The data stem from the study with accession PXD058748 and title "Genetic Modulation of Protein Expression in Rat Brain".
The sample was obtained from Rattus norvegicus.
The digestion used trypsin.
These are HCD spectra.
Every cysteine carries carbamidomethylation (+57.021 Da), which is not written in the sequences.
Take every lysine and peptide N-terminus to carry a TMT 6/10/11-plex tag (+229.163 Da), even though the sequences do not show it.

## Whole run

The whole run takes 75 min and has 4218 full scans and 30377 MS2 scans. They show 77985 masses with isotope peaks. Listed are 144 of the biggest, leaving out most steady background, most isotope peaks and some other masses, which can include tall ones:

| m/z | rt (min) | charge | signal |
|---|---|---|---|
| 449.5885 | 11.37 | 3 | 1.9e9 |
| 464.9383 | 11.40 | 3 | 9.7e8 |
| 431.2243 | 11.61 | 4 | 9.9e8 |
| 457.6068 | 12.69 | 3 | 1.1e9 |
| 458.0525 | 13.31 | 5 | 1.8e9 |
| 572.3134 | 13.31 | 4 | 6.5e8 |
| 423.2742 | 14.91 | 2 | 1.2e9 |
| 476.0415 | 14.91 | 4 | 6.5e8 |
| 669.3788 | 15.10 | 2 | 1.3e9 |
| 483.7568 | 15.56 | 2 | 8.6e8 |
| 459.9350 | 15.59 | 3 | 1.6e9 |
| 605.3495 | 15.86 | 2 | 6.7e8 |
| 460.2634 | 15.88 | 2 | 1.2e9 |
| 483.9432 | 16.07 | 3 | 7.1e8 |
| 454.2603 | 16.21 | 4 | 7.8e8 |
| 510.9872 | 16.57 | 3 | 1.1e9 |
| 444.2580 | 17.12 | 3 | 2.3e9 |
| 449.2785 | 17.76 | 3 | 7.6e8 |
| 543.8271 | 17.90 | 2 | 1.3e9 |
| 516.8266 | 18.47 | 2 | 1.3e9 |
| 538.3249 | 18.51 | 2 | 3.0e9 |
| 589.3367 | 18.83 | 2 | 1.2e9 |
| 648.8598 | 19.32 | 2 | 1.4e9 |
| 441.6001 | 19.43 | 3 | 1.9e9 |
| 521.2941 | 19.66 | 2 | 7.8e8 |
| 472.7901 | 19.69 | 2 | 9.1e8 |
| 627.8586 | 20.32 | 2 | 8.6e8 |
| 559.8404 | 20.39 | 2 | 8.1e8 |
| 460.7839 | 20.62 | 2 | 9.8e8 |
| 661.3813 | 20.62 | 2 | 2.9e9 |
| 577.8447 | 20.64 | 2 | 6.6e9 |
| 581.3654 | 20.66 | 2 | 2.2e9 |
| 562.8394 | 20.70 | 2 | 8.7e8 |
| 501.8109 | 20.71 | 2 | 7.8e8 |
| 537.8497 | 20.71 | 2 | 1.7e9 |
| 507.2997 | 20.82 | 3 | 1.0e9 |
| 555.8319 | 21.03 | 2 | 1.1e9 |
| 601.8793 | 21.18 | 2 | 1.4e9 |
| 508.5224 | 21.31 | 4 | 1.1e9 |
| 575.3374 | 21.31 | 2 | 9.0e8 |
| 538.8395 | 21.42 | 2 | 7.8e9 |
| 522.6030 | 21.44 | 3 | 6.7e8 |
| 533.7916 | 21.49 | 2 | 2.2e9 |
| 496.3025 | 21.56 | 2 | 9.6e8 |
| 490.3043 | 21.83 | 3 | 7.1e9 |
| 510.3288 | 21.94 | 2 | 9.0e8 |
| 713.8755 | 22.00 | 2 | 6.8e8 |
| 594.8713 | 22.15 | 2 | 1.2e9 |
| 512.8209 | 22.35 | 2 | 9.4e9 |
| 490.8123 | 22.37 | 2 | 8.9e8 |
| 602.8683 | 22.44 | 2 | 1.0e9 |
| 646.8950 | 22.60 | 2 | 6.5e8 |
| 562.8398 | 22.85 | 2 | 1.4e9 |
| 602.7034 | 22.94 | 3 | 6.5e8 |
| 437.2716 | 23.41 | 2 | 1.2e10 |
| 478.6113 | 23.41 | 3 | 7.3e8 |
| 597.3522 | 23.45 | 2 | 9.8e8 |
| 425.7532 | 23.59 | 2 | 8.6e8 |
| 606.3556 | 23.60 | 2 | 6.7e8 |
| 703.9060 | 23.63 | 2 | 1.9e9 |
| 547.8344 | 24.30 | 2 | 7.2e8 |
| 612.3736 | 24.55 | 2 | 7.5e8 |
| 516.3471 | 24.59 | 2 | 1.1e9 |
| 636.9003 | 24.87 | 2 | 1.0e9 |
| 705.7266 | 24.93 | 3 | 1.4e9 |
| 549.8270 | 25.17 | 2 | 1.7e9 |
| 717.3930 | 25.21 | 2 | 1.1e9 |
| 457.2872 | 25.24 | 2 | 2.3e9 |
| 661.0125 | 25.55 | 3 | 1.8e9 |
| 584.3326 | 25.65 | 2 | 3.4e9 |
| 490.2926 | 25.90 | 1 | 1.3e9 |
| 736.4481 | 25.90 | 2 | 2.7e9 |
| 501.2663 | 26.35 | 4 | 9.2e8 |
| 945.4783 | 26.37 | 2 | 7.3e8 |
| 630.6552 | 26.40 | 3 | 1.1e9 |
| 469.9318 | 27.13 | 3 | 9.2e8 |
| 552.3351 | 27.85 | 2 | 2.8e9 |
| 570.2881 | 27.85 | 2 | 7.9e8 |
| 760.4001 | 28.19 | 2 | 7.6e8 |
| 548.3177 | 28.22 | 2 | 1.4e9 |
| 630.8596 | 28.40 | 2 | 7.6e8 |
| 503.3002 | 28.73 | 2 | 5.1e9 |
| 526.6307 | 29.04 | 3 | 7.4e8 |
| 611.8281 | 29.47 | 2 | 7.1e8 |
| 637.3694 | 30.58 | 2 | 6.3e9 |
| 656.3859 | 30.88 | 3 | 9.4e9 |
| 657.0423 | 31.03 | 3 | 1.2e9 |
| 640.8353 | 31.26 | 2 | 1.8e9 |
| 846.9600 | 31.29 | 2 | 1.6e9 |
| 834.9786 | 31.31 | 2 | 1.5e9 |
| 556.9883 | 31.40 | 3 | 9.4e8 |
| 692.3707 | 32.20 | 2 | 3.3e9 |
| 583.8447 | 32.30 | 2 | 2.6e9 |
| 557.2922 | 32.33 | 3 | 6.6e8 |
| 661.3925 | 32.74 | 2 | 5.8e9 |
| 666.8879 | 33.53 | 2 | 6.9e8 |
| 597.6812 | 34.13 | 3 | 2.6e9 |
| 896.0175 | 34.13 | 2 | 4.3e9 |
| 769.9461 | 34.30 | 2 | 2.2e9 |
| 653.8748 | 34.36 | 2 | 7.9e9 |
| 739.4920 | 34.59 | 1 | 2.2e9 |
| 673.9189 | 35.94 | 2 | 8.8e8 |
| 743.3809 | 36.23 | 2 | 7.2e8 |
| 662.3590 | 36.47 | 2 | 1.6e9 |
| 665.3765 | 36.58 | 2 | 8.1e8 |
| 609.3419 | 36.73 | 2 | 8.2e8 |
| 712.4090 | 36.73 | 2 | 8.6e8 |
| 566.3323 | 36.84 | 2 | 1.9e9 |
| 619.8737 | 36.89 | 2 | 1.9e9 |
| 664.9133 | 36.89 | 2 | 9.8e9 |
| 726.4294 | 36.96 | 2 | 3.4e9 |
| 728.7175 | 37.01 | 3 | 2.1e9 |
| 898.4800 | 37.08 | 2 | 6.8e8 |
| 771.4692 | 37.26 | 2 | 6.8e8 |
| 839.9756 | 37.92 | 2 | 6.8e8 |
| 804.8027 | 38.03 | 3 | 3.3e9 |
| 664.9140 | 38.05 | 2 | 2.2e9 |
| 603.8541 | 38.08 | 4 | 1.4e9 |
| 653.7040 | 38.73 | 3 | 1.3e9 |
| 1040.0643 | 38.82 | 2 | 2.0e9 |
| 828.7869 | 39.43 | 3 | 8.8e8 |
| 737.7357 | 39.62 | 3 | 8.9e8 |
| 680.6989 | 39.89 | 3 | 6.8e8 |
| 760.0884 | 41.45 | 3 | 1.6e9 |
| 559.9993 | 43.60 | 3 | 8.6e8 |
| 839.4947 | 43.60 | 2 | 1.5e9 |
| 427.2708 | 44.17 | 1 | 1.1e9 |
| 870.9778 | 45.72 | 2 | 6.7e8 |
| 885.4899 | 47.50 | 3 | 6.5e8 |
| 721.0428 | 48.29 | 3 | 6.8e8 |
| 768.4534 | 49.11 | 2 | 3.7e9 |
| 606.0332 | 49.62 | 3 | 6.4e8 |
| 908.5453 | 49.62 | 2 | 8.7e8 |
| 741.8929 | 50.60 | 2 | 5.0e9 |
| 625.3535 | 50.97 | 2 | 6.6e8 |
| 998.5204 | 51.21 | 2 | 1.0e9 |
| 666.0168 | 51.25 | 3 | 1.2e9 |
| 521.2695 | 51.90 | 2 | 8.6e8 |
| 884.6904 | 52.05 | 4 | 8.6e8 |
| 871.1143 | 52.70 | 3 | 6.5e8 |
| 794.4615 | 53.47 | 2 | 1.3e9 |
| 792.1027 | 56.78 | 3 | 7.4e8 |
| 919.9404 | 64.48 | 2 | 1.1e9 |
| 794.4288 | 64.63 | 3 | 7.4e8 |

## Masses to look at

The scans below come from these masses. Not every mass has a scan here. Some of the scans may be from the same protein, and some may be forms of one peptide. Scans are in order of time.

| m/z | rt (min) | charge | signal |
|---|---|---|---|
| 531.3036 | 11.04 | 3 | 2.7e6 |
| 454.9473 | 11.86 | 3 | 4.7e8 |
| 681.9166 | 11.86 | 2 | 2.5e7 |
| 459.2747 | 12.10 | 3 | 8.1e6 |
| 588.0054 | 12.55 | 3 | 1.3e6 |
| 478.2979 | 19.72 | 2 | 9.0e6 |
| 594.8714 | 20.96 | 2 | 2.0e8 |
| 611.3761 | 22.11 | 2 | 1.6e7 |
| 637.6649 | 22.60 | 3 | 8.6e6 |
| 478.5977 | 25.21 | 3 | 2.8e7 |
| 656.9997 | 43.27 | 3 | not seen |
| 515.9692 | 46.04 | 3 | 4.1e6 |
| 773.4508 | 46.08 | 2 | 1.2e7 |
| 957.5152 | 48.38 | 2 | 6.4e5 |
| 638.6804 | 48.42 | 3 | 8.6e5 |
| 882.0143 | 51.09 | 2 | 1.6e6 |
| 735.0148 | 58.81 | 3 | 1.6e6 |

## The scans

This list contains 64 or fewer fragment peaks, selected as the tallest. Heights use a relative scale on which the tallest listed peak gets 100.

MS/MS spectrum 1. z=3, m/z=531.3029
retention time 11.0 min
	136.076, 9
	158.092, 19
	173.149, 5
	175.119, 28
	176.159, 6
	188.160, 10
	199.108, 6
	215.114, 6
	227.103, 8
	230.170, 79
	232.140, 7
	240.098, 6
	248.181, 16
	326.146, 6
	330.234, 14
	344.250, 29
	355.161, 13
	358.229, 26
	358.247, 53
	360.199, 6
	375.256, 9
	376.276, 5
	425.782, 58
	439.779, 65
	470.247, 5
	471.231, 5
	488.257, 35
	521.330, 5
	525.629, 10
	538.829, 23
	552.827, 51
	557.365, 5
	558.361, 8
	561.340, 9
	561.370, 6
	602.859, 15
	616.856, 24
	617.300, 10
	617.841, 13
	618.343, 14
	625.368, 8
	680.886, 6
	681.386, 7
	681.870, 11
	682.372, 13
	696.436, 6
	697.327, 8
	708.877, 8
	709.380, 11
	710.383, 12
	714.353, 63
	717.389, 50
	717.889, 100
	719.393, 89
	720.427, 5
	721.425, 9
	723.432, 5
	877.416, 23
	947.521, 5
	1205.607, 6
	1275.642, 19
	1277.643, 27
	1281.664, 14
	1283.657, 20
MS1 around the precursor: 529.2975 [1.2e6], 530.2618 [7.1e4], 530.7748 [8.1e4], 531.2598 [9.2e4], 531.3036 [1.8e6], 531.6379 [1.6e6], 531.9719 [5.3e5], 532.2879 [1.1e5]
What it could be:
1. QKYPEQQGR, 0.99
Source protein: Retinoid X receptor beta (Rxrb, A0ABK0LTG5)
Explained peaks:
ion	m/z
y1	175.119
y2	232.140
y3	360.199
y4	488.257
y5	617.300
y6	714.353
y7	877.416
y8 2+	617.841
b1	358.229
b2 2+	358.247
b3 2+	439.779
b5 2+	552.827
b6 2+	616.856
b7 2+	680.886
y1-NH3	158.092
y2-NH3	215.114
y4-H2O	470.247
y4-NH3	471.231
y6-NH3	697.327
a1	330.234
precursor-NH3 3+	525.629
internal-PEQ	355.161
imm. Y	136.076
whole tag	230.170
y8 2+ 13C	618.343
b7 2+ 13C	681.386

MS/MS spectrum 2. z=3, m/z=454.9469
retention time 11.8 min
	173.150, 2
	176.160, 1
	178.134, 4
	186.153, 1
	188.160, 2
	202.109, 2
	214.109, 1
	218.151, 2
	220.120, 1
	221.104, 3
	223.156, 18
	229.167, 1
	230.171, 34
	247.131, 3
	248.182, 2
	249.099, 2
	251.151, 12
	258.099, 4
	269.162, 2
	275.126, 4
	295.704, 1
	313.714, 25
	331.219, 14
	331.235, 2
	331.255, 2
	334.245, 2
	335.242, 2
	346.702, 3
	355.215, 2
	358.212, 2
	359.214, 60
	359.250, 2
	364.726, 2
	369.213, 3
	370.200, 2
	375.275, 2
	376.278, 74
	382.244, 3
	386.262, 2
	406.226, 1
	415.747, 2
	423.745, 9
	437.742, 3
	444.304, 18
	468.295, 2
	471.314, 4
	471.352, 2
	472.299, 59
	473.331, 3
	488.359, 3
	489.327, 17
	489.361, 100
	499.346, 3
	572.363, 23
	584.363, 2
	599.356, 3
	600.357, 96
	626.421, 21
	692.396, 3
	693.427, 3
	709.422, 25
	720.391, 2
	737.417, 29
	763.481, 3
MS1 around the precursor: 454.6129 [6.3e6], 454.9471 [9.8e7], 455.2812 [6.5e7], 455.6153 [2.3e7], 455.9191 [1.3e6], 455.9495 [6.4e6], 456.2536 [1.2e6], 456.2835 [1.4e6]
What it could be:
1. EIQHHLK, 0.90
2. ELQHHLK, 0.10
These differ only by I and L, which have the same mass.
Source protein: Endophilin-A1 (Sh3gl2, O35179) (or a close relative)
Explained peaks under the best match:
ion	m/z
y1	376.278
y2	489.361
y3	626.421
y3 2+	313.714
y4	763.481
y4 2+	382.244
b1	359.214
b2	472.299
b3	600.357
b4	737.417
b4 2+	369.213
b5 2+	437.742
y1-NH3	359.250
y2-H2O	471.352
b4-NH3	720.391
a1	331.219
a2	444.304
a3	572.363
a4	709.422
internal-HL-CO	223.156
internal-HH-CO	247.131
internal-HL	251.151
internal-HH	275.126
whole tag	230.171

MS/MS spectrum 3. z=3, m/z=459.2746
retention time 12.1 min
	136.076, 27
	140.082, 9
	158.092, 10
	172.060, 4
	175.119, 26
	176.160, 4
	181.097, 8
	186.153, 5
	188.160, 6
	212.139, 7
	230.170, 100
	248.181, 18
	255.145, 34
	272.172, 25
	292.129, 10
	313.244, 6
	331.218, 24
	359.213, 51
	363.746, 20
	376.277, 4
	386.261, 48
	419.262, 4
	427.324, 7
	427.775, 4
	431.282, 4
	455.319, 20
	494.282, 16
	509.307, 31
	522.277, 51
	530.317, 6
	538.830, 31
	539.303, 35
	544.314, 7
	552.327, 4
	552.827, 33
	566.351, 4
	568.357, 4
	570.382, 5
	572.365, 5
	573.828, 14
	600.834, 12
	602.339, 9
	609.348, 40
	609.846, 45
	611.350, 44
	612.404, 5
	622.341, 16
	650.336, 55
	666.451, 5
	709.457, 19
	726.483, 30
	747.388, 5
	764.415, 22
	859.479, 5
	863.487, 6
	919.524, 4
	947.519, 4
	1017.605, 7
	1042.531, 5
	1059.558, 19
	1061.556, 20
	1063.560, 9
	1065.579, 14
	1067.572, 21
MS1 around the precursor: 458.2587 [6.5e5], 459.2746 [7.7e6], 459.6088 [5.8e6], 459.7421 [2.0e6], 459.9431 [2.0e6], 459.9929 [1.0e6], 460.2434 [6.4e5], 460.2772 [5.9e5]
What it could be:
1. EYQPKPR, 0.99
Source protein: Endophilin-A1 (Sh3gl2, O35179)
Explained peaks:
ion	m/z
y1	175.119
y2	272.172
y4	726.483
y4 2+	363.746
y5 2+	427.775
y6	1017.605
y6 2+	509.307
b1	359.213
b2	522.277
b3	650.336
b4	747.388
b5 2+	552.827
y1-NH3	158.092
y2-NH3	255.145
y3-NH3	612.404
y4-NH3	709.457
y5-NH3 2+	419.262
b5-NH3 2+	544.314
a1	331.218
a2	494.282
a3	622.341
internal-YQ	292.129
internal-PK-CO	427.324
internal-PK	455.319
imm. Y	136.076
whole tag	230.170

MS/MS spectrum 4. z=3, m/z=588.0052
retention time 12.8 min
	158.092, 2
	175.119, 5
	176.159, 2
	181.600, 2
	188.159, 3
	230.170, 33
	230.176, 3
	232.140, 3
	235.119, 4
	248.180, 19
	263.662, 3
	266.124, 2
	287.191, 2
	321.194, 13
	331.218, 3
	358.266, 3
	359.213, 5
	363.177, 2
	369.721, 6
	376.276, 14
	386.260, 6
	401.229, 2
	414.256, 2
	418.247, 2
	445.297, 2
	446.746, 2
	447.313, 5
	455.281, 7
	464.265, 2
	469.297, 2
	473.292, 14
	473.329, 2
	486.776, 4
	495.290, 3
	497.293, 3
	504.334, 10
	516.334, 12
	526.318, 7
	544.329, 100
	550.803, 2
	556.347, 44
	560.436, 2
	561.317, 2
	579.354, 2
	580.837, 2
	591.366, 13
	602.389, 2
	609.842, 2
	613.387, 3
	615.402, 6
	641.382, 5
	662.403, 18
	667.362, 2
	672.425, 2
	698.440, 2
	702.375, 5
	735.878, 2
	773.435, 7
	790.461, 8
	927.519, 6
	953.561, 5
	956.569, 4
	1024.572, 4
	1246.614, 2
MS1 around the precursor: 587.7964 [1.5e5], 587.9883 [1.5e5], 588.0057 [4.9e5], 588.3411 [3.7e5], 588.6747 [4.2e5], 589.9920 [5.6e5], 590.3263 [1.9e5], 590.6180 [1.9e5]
What it could be:
1. GVSAPPPHQASGAK, 0.99
Source protein: Sorting nexin (Snx18, D3ZZ38)
Explained peaks:
ion	m/z
y1	376.276
y2	447.313
y3	504.334
y4	591.366
y5	662.403
y6	790.461
y7	927.519
y7 2+	464.265
y8	1024.572
y9 2+	561.317
y10 2+	609.842
b1	287.191
b2	386.260
b3	473.292
b4	544.329
b5	641.382
b8 2+	486.776
b9 2+	550.803
y6-NH3	773.435
b3-H2O	455.281
b4-H2O	526.318
a2	358.266
a3	445.297
a4	516.334
a5	613.387
internal-PH	235.119
internal-HQ	266.124
internal-PHQ	363.177
whole tag	230.170

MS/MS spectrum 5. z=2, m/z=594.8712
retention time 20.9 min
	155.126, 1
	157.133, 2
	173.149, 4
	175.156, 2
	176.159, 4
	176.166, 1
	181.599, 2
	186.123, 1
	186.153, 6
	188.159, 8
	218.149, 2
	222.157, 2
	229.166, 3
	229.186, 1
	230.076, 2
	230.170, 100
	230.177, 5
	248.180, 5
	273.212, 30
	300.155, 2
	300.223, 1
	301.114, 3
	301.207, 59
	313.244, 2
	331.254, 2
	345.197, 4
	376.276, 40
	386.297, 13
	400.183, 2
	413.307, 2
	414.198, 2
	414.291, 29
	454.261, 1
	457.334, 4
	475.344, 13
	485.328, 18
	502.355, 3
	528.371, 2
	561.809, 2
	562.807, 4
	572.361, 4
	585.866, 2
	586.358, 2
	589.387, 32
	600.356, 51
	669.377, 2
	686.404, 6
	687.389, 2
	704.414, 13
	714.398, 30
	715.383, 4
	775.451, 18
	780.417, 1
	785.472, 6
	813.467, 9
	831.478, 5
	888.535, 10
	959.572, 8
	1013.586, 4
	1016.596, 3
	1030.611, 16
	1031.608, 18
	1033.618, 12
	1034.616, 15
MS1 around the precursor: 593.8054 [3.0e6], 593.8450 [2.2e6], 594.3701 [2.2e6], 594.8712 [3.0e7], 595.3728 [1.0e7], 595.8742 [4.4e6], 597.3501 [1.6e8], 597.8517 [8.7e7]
What it could be:
1. AIADNVK, 0.99
Source protein: Triosephosphate isomerase (Tpi1, P48500)
Explained peaks:
ion	m/z
y1	376.276
y2	475.344
y3	589.387
y4	704.414
y5	775.451
y6	888.535
b1	301.207
b2	414.291
b3	485.328
b4	600.356
b5	714.398
b6	813.467
y3-NH3	572.361
y4-H2O	686.404
y4-NH3	687.389
a1	273.212
a2	386.297
a3	457.334
a6	785.472
precursor-H2O 2+	585.866
precursor-NH3 2+	586.358
internal-DN	230.076
internal-IAD	300.155
internal-ADN	301.114
internal-ADNV	400.183
internal-IADN	414.198
whole tag	230.170

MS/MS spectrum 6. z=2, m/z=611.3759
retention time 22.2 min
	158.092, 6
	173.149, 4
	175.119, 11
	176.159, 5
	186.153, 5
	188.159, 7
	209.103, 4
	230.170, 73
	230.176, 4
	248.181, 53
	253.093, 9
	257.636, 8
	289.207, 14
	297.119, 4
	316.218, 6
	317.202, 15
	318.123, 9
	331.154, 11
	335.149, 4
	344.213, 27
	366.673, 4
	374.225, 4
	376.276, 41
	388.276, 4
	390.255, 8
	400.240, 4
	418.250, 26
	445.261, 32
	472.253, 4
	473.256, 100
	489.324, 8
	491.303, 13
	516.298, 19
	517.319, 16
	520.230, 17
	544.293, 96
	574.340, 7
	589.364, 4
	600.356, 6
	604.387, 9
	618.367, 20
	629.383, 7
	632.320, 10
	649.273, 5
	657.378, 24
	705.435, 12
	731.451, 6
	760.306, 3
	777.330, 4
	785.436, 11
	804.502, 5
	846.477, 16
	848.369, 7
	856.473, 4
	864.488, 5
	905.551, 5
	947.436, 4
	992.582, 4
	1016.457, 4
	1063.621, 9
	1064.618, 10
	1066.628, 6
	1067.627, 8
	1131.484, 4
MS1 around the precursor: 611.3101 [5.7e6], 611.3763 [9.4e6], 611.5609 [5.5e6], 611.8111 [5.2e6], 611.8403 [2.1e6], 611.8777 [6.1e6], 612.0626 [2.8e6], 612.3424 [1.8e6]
What it could be:
1. STVTIDK, 0.99
Source protein: Family with sequence similarity 185, member A (Fam185a, A0A8I6A565)
Explained peaks:
ion	m/z
y1	376.276
y2	491.303
y3	604.387
y4	705.435
y5	804.502
y6	905.551
b1	317.202
b2	418.250
b3	517.319
b4	618.367
b5	731.451
b6	846.477
y4-H2O 2+	344.213
b2-H2O	400.240
b4-H2O	600.356
a1	289.207
a2	390.255
a3	489.324
whole tag	230.170

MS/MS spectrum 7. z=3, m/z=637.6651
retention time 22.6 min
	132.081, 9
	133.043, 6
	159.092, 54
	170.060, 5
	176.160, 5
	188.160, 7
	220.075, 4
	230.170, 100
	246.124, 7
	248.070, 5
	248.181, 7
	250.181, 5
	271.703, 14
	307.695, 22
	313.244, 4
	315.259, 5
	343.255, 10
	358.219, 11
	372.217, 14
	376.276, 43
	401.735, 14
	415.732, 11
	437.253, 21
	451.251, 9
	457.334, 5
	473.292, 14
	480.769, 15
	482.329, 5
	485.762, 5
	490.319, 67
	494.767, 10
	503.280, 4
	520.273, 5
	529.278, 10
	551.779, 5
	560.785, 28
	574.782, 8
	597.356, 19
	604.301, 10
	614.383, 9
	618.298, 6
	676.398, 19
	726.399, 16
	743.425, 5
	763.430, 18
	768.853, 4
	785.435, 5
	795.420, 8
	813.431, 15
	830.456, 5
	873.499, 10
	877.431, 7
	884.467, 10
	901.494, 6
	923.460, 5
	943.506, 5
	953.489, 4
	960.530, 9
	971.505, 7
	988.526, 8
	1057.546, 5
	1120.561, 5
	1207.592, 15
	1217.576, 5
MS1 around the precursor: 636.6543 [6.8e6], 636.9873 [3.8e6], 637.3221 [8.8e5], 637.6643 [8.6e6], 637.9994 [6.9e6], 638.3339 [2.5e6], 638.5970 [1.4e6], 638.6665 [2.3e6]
What it could be:
1. IRDESASCSWNK, 0.99
Source protein: Xylulose kinase (Xylb, Q3MIF4)
Explained peaks:
ion	m/z
y1	376.276
y2	490.319
y3	676.398
y4	763.430
y5	923.460
b1	343.255
b2 2+	250.181
b3	614.383
b3 2+	307.695
b4	743.425
b4 2+	372.217
b5	830.456
b5 2+	415.732
b6	901.494
b6 2+	451.251
b7	988.526
b7 2+	494.767
b8 2+	574.782
b9 2+	618.298
y2-NH3	473.292
b2-NH3	482.329
b3-NH3	597.356
b4-NH3	726.399
b5-NH3	813.431
b6-NH3	884.467
b7-NH3	971.505
b7-H2O 2+	485.762
b9-H2O	1217.576
a1	315.259
a6	873.499
a7	960.530
internal-SC-CO	220.075
internal-SC	248.070
imm. C(cam)	133.043
imm. W	159.092
whole tag	230.170

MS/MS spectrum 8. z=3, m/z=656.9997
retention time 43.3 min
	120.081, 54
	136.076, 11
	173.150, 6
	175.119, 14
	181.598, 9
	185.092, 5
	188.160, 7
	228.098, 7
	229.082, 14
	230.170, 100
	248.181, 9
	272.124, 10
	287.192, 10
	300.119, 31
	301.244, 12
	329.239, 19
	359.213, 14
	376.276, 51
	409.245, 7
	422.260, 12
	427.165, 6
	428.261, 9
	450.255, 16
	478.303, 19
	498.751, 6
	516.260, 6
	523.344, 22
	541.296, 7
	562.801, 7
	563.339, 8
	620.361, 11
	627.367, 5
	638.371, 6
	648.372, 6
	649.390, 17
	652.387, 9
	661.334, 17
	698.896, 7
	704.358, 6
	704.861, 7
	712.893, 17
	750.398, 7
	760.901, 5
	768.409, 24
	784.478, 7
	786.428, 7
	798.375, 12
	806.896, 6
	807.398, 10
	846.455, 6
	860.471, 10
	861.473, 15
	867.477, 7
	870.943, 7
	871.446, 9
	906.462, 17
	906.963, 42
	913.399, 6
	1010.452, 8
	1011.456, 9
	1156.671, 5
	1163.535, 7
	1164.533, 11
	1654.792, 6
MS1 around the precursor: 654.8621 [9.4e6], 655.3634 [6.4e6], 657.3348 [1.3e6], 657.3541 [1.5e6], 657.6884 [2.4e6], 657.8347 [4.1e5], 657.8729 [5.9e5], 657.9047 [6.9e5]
What it could be:
1. EPLSFGVPDGSTGFSSR, 0.90
Source protein: Receptor-binding cancer antigen expressed on SiSo cells (Ebag9, Q5PQP2)
Explained peaks:
ion	m/z
y1	175.119
y8	798.375
y9	913.399
y10	1010.452
b1	359.213
b6	860.471
b4-H2O	638.371
imm. F	120.081
whole tag	230.170
y10 13C	1011.456

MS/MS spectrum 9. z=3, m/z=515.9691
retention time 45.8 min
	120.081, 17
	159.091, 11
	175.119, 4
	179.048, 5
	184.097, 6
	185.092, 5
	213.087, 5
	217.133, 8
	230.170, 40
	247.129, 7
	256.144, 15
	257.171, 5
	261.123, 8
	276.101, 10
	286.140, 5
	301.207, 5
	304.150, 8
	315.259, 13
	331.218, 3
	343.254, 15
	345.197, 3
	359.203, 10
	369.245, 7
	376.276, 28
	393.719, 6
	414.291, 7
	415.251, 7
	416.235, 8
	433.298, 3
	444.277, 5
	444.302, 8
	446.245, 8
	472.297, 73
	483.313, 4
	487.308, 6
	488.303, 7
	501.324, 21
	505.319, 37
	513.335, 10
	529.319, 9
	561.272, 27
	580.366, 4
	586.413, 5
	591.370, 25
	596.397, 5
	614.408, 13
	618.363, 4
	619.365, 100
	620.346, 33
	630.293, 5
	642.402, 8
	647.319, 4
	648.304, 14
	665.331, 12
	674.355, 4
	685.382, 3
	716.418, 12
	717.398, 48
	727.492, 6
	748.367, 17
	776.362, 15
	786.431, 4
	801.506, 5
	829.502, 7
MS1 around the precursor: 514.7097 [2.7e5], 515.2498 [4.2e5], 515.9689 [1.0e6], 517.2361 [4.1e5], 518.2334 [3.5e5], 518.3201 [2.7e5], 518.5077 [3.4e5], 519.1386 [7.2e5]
What it could be:
1. IEFPLPDEK, 0.99
Source protein: 26S proteasome regulatory subunit 4 (Psmc1, P62193)
Explained peaks:
ion	m/z
y1	376.276
y2	505.319
y3	620.346
y4	717.398
y4 2+	359.203
b1	343.254
b2	472.297
b3	619.365
b4	716.418
b5	829.502
y2-H2O	487.308
a1	315.259
a2	444.302
a3	591.370
a5	801.506
internal-PD-CO	185.092
internal-PD	213.087
imm. F	120.081
whole tag	230.170

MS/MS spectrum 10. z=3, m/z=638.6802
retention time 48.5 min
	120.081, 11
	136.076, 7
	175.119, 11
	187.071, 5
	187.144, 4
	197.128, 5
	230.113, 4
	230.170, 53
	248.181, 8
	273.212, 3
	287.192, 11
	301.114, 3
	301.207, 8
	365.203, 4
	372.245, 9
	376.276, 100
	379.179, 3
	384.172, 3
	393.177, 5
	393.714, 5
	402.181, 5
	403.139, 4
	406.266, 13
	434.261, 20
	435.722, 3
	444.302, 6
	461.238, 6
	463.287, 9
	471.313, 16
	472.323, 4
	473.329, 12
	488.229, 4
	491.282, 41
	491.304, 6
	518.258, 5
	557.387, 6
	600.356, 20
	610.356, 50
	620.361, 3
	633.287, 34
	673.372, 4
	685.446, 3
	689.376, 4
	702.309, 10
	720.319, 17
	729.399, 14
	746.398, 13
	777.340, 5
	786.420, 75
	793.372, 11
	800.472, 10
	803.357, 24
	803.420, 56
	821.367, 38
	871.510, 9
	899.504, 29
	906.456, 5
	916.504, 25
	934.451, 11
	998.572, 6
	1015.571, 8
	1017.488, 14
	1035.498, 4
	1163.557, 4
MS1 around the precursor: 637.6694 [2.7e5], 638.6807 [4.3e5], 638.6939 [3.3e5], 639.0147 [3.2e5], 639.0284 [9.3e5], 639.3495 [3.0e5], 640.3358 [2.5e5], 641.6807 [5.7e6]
What it could be:
1. TLLQDFSYDEPK, 0.98
Source protein: Arf-GAP with coiled-coil, ANK repeat and PH domain-containing protein (Acap3, A0A8I6A5L6)
Explained peaks:
ion	m/z
y1	376.276
y2	473.329
b2	444.302
b3	557.387
b4	685.446
b5	800.472
imm. F	120.081
imm. Y	136.076
whole tag	230.170

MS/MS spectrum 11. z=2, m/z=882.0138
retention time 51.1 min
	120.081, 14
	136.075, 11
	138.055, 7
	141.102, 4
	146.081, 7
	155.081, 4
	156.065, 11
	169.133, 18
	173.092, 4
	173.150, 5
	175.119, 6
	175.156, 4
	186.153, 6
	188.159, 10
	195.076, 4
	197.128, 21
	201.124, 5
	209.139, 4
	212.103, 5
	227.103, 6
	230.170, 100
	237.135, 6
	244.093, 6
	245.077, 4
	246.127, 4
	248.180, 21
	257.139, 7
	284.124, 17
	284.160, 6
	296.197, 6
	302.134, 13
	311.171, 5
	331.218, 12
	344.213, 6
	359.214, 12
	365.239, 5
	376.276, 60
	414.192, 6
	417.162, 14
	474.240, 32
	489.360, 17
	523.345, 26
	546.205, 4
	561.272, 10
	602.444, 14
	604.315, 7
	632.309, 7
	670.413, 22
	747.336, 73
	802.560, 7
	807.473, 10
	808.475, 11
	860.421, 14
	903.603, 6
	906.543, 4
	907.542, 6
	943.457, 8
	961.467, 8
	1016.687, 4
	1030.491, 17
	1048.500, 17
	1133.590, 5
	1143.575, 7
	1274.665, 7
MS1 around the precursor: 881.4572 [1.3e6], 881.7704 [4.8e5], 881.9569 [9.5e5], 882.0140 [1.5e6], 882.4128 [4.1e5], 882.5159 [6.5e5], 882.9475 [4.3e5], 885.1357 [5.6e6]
What it could be:
1. EDSADITSILLK, 0.99
Source protein: E3 ubiquitin-protein ligase HACE1 (Hace1, D3ZBM7)
Explained peaks:
ion	m/z
y1	376.276
y2	489.360
y3	602.444
y5	802.560
y6	903.603
y7	1016.687
b1	359.214
b2	474.240
b3	561.272
b4	632.309
b5	747.336
b6	860.421
b7	961.467
b8	1048.500
b10	1274.665
b7-H2O	943.457
b8-H2O	1030.491
b9-H2O	1143.575
a1	331.218
a4	604.315
internal-SI	201.124
whole tag	230.170

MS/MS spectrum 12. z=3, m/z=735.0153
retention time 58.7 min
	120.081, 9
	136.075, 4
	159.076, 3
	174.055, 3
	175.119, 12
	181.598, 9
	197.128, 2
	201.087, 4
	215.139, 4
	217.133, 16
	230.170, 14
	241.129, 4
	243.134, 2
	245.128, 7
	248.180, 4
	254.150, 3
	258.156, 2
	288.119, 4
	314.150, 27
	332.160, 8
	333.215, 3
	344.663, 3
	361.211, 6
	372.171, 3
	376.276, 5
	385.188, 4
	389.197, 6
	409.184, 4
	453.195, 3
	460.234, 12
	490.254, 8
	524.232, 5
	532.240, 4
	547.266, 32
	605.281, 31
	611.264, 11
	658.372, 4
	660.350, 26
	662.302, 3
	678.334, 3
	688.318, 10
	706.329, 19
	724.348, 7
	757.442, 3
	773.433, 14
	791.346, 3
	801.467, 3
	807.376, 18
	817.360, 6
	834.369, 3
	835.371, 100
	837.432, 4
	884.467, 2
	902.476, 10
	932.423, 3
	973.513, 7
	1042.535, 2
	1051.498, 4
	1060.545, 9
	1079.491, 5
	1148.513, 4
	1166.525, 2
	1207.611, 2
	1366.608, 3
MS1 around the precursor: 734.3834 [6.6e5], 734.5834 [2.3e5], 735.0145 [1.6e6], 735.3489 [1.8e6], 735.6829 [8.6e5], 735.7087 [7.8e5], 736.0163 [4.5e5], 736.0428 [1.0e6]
What it could be:
1. MEDTEPFSAELLSAMM(+15.99)R, 0.55
2. MEDTEPFSAELLSAM(+15.99)MR, 0.45
Localization is not certain.
Source protein: Guanine nucleotide-binding protein G(o) subunit alpha (Gnao1, P59215)
Explained peaks under the best match:
ion	m/z
y1	175.119
y3	453.195
y4	524.232
y5	611.264
y6	724.348
y7	837.432
b1	361.211
b2	490.254
b3	605.281
b4	706.329
b5	835.371
b6	932.423
b7	1079.491
b8	1166.525
b10	1366.608
y2-CH4SO	258.156
y3-CH4SO	389.197
y4-CH4SO	460.234
y5-CH4SO	547.266
y6-CH4SO	660.350
y7-CH4SO	773.433
y8-CH4SO	902.476
y9-CH4SO	973.513
y10-CH4SO	1060.545
y11-CH4SO	1207.611
b4-H2O	688.318
b5-H2O	817.360
b8-H2O	1148.513
a1	333.215
a4	678.334
a5	807.376
a7	1051.498
internal-SA	159.076
internal-AE	201.087
internal-EL-CO	215.139
internal-PF-CO	217.133
internal-EL	243.134
internal-PF	245.128
internal-SAE	288.119
internal-PFS-H2O	314.150
internal-PFS	332.160
internal-PFSAE	532.240
imm. F	120.081
whole tag	230.170

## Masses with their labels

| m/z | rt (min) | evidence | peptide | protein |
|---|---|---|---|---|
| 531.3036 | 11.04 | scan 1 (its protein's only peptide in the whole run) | QKYPEQQGR | Rxrb (rests on one peptide) |
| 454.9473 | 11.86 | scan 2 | EIQHHLK | Sh3gl2 (or a close relative) |
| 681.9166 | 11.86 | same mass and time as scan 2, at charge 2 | EIQHHLK | Sh3gl2 (or a close relative) |
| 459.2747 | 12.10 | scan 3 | EYQPKPR | Sh3gl2 |
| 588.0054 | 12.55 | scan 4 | GVSAPPPHQASGAK | Snx18 |
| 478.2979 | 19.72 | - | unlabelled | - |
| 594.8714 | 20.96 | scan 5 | AIADNVK | Tpi1 |
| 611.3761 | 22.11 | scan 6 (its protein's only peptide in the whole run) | STVTIDK | Fam185a (rests on one peptide) |
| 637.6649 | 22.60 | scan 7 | IRDESASCSWNK | Xylb |
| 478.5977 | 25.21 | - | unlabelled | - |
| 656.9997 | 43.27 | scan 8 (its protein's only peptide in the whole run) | EPLSFGVPDGSTGFSSR | Ebag9 (rests on one peptide) |
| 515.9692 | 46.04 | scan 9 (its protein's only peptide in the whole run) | IEFPLPDEK | Psmc1 (rests on one peptide) |
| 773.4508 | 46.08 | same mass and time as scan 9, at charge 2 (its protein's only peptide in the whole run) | IEFPLPDEK | Psmc1 (rests on one peptide) |
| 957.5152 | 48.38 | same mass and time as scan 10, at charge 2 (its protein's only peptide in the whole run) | TLLQDFSYDEPK | Acap3 (rests on one peptide) |
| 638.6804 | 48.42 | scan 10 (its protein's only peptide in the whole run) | TLLQDFSYDEPK | Acap3 (rests on one peptide) |
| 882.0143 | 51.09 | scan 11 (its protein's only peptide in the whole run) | EDSADITSILLK | Hace1 (rests on one peptide) |
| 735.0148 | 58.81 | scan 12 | MEDTEPFSAELLSAMM(+15.99)R (site uncertain) | Gnao1 |

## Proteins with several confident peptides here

- Scans 2 and 3: 2 peptides of Endophilin-A1 (Sh3gl2, O35179). These scans cover residues 153-159 and 254-260 of its 352 residues. 1 of the peptides could also come from a close relative.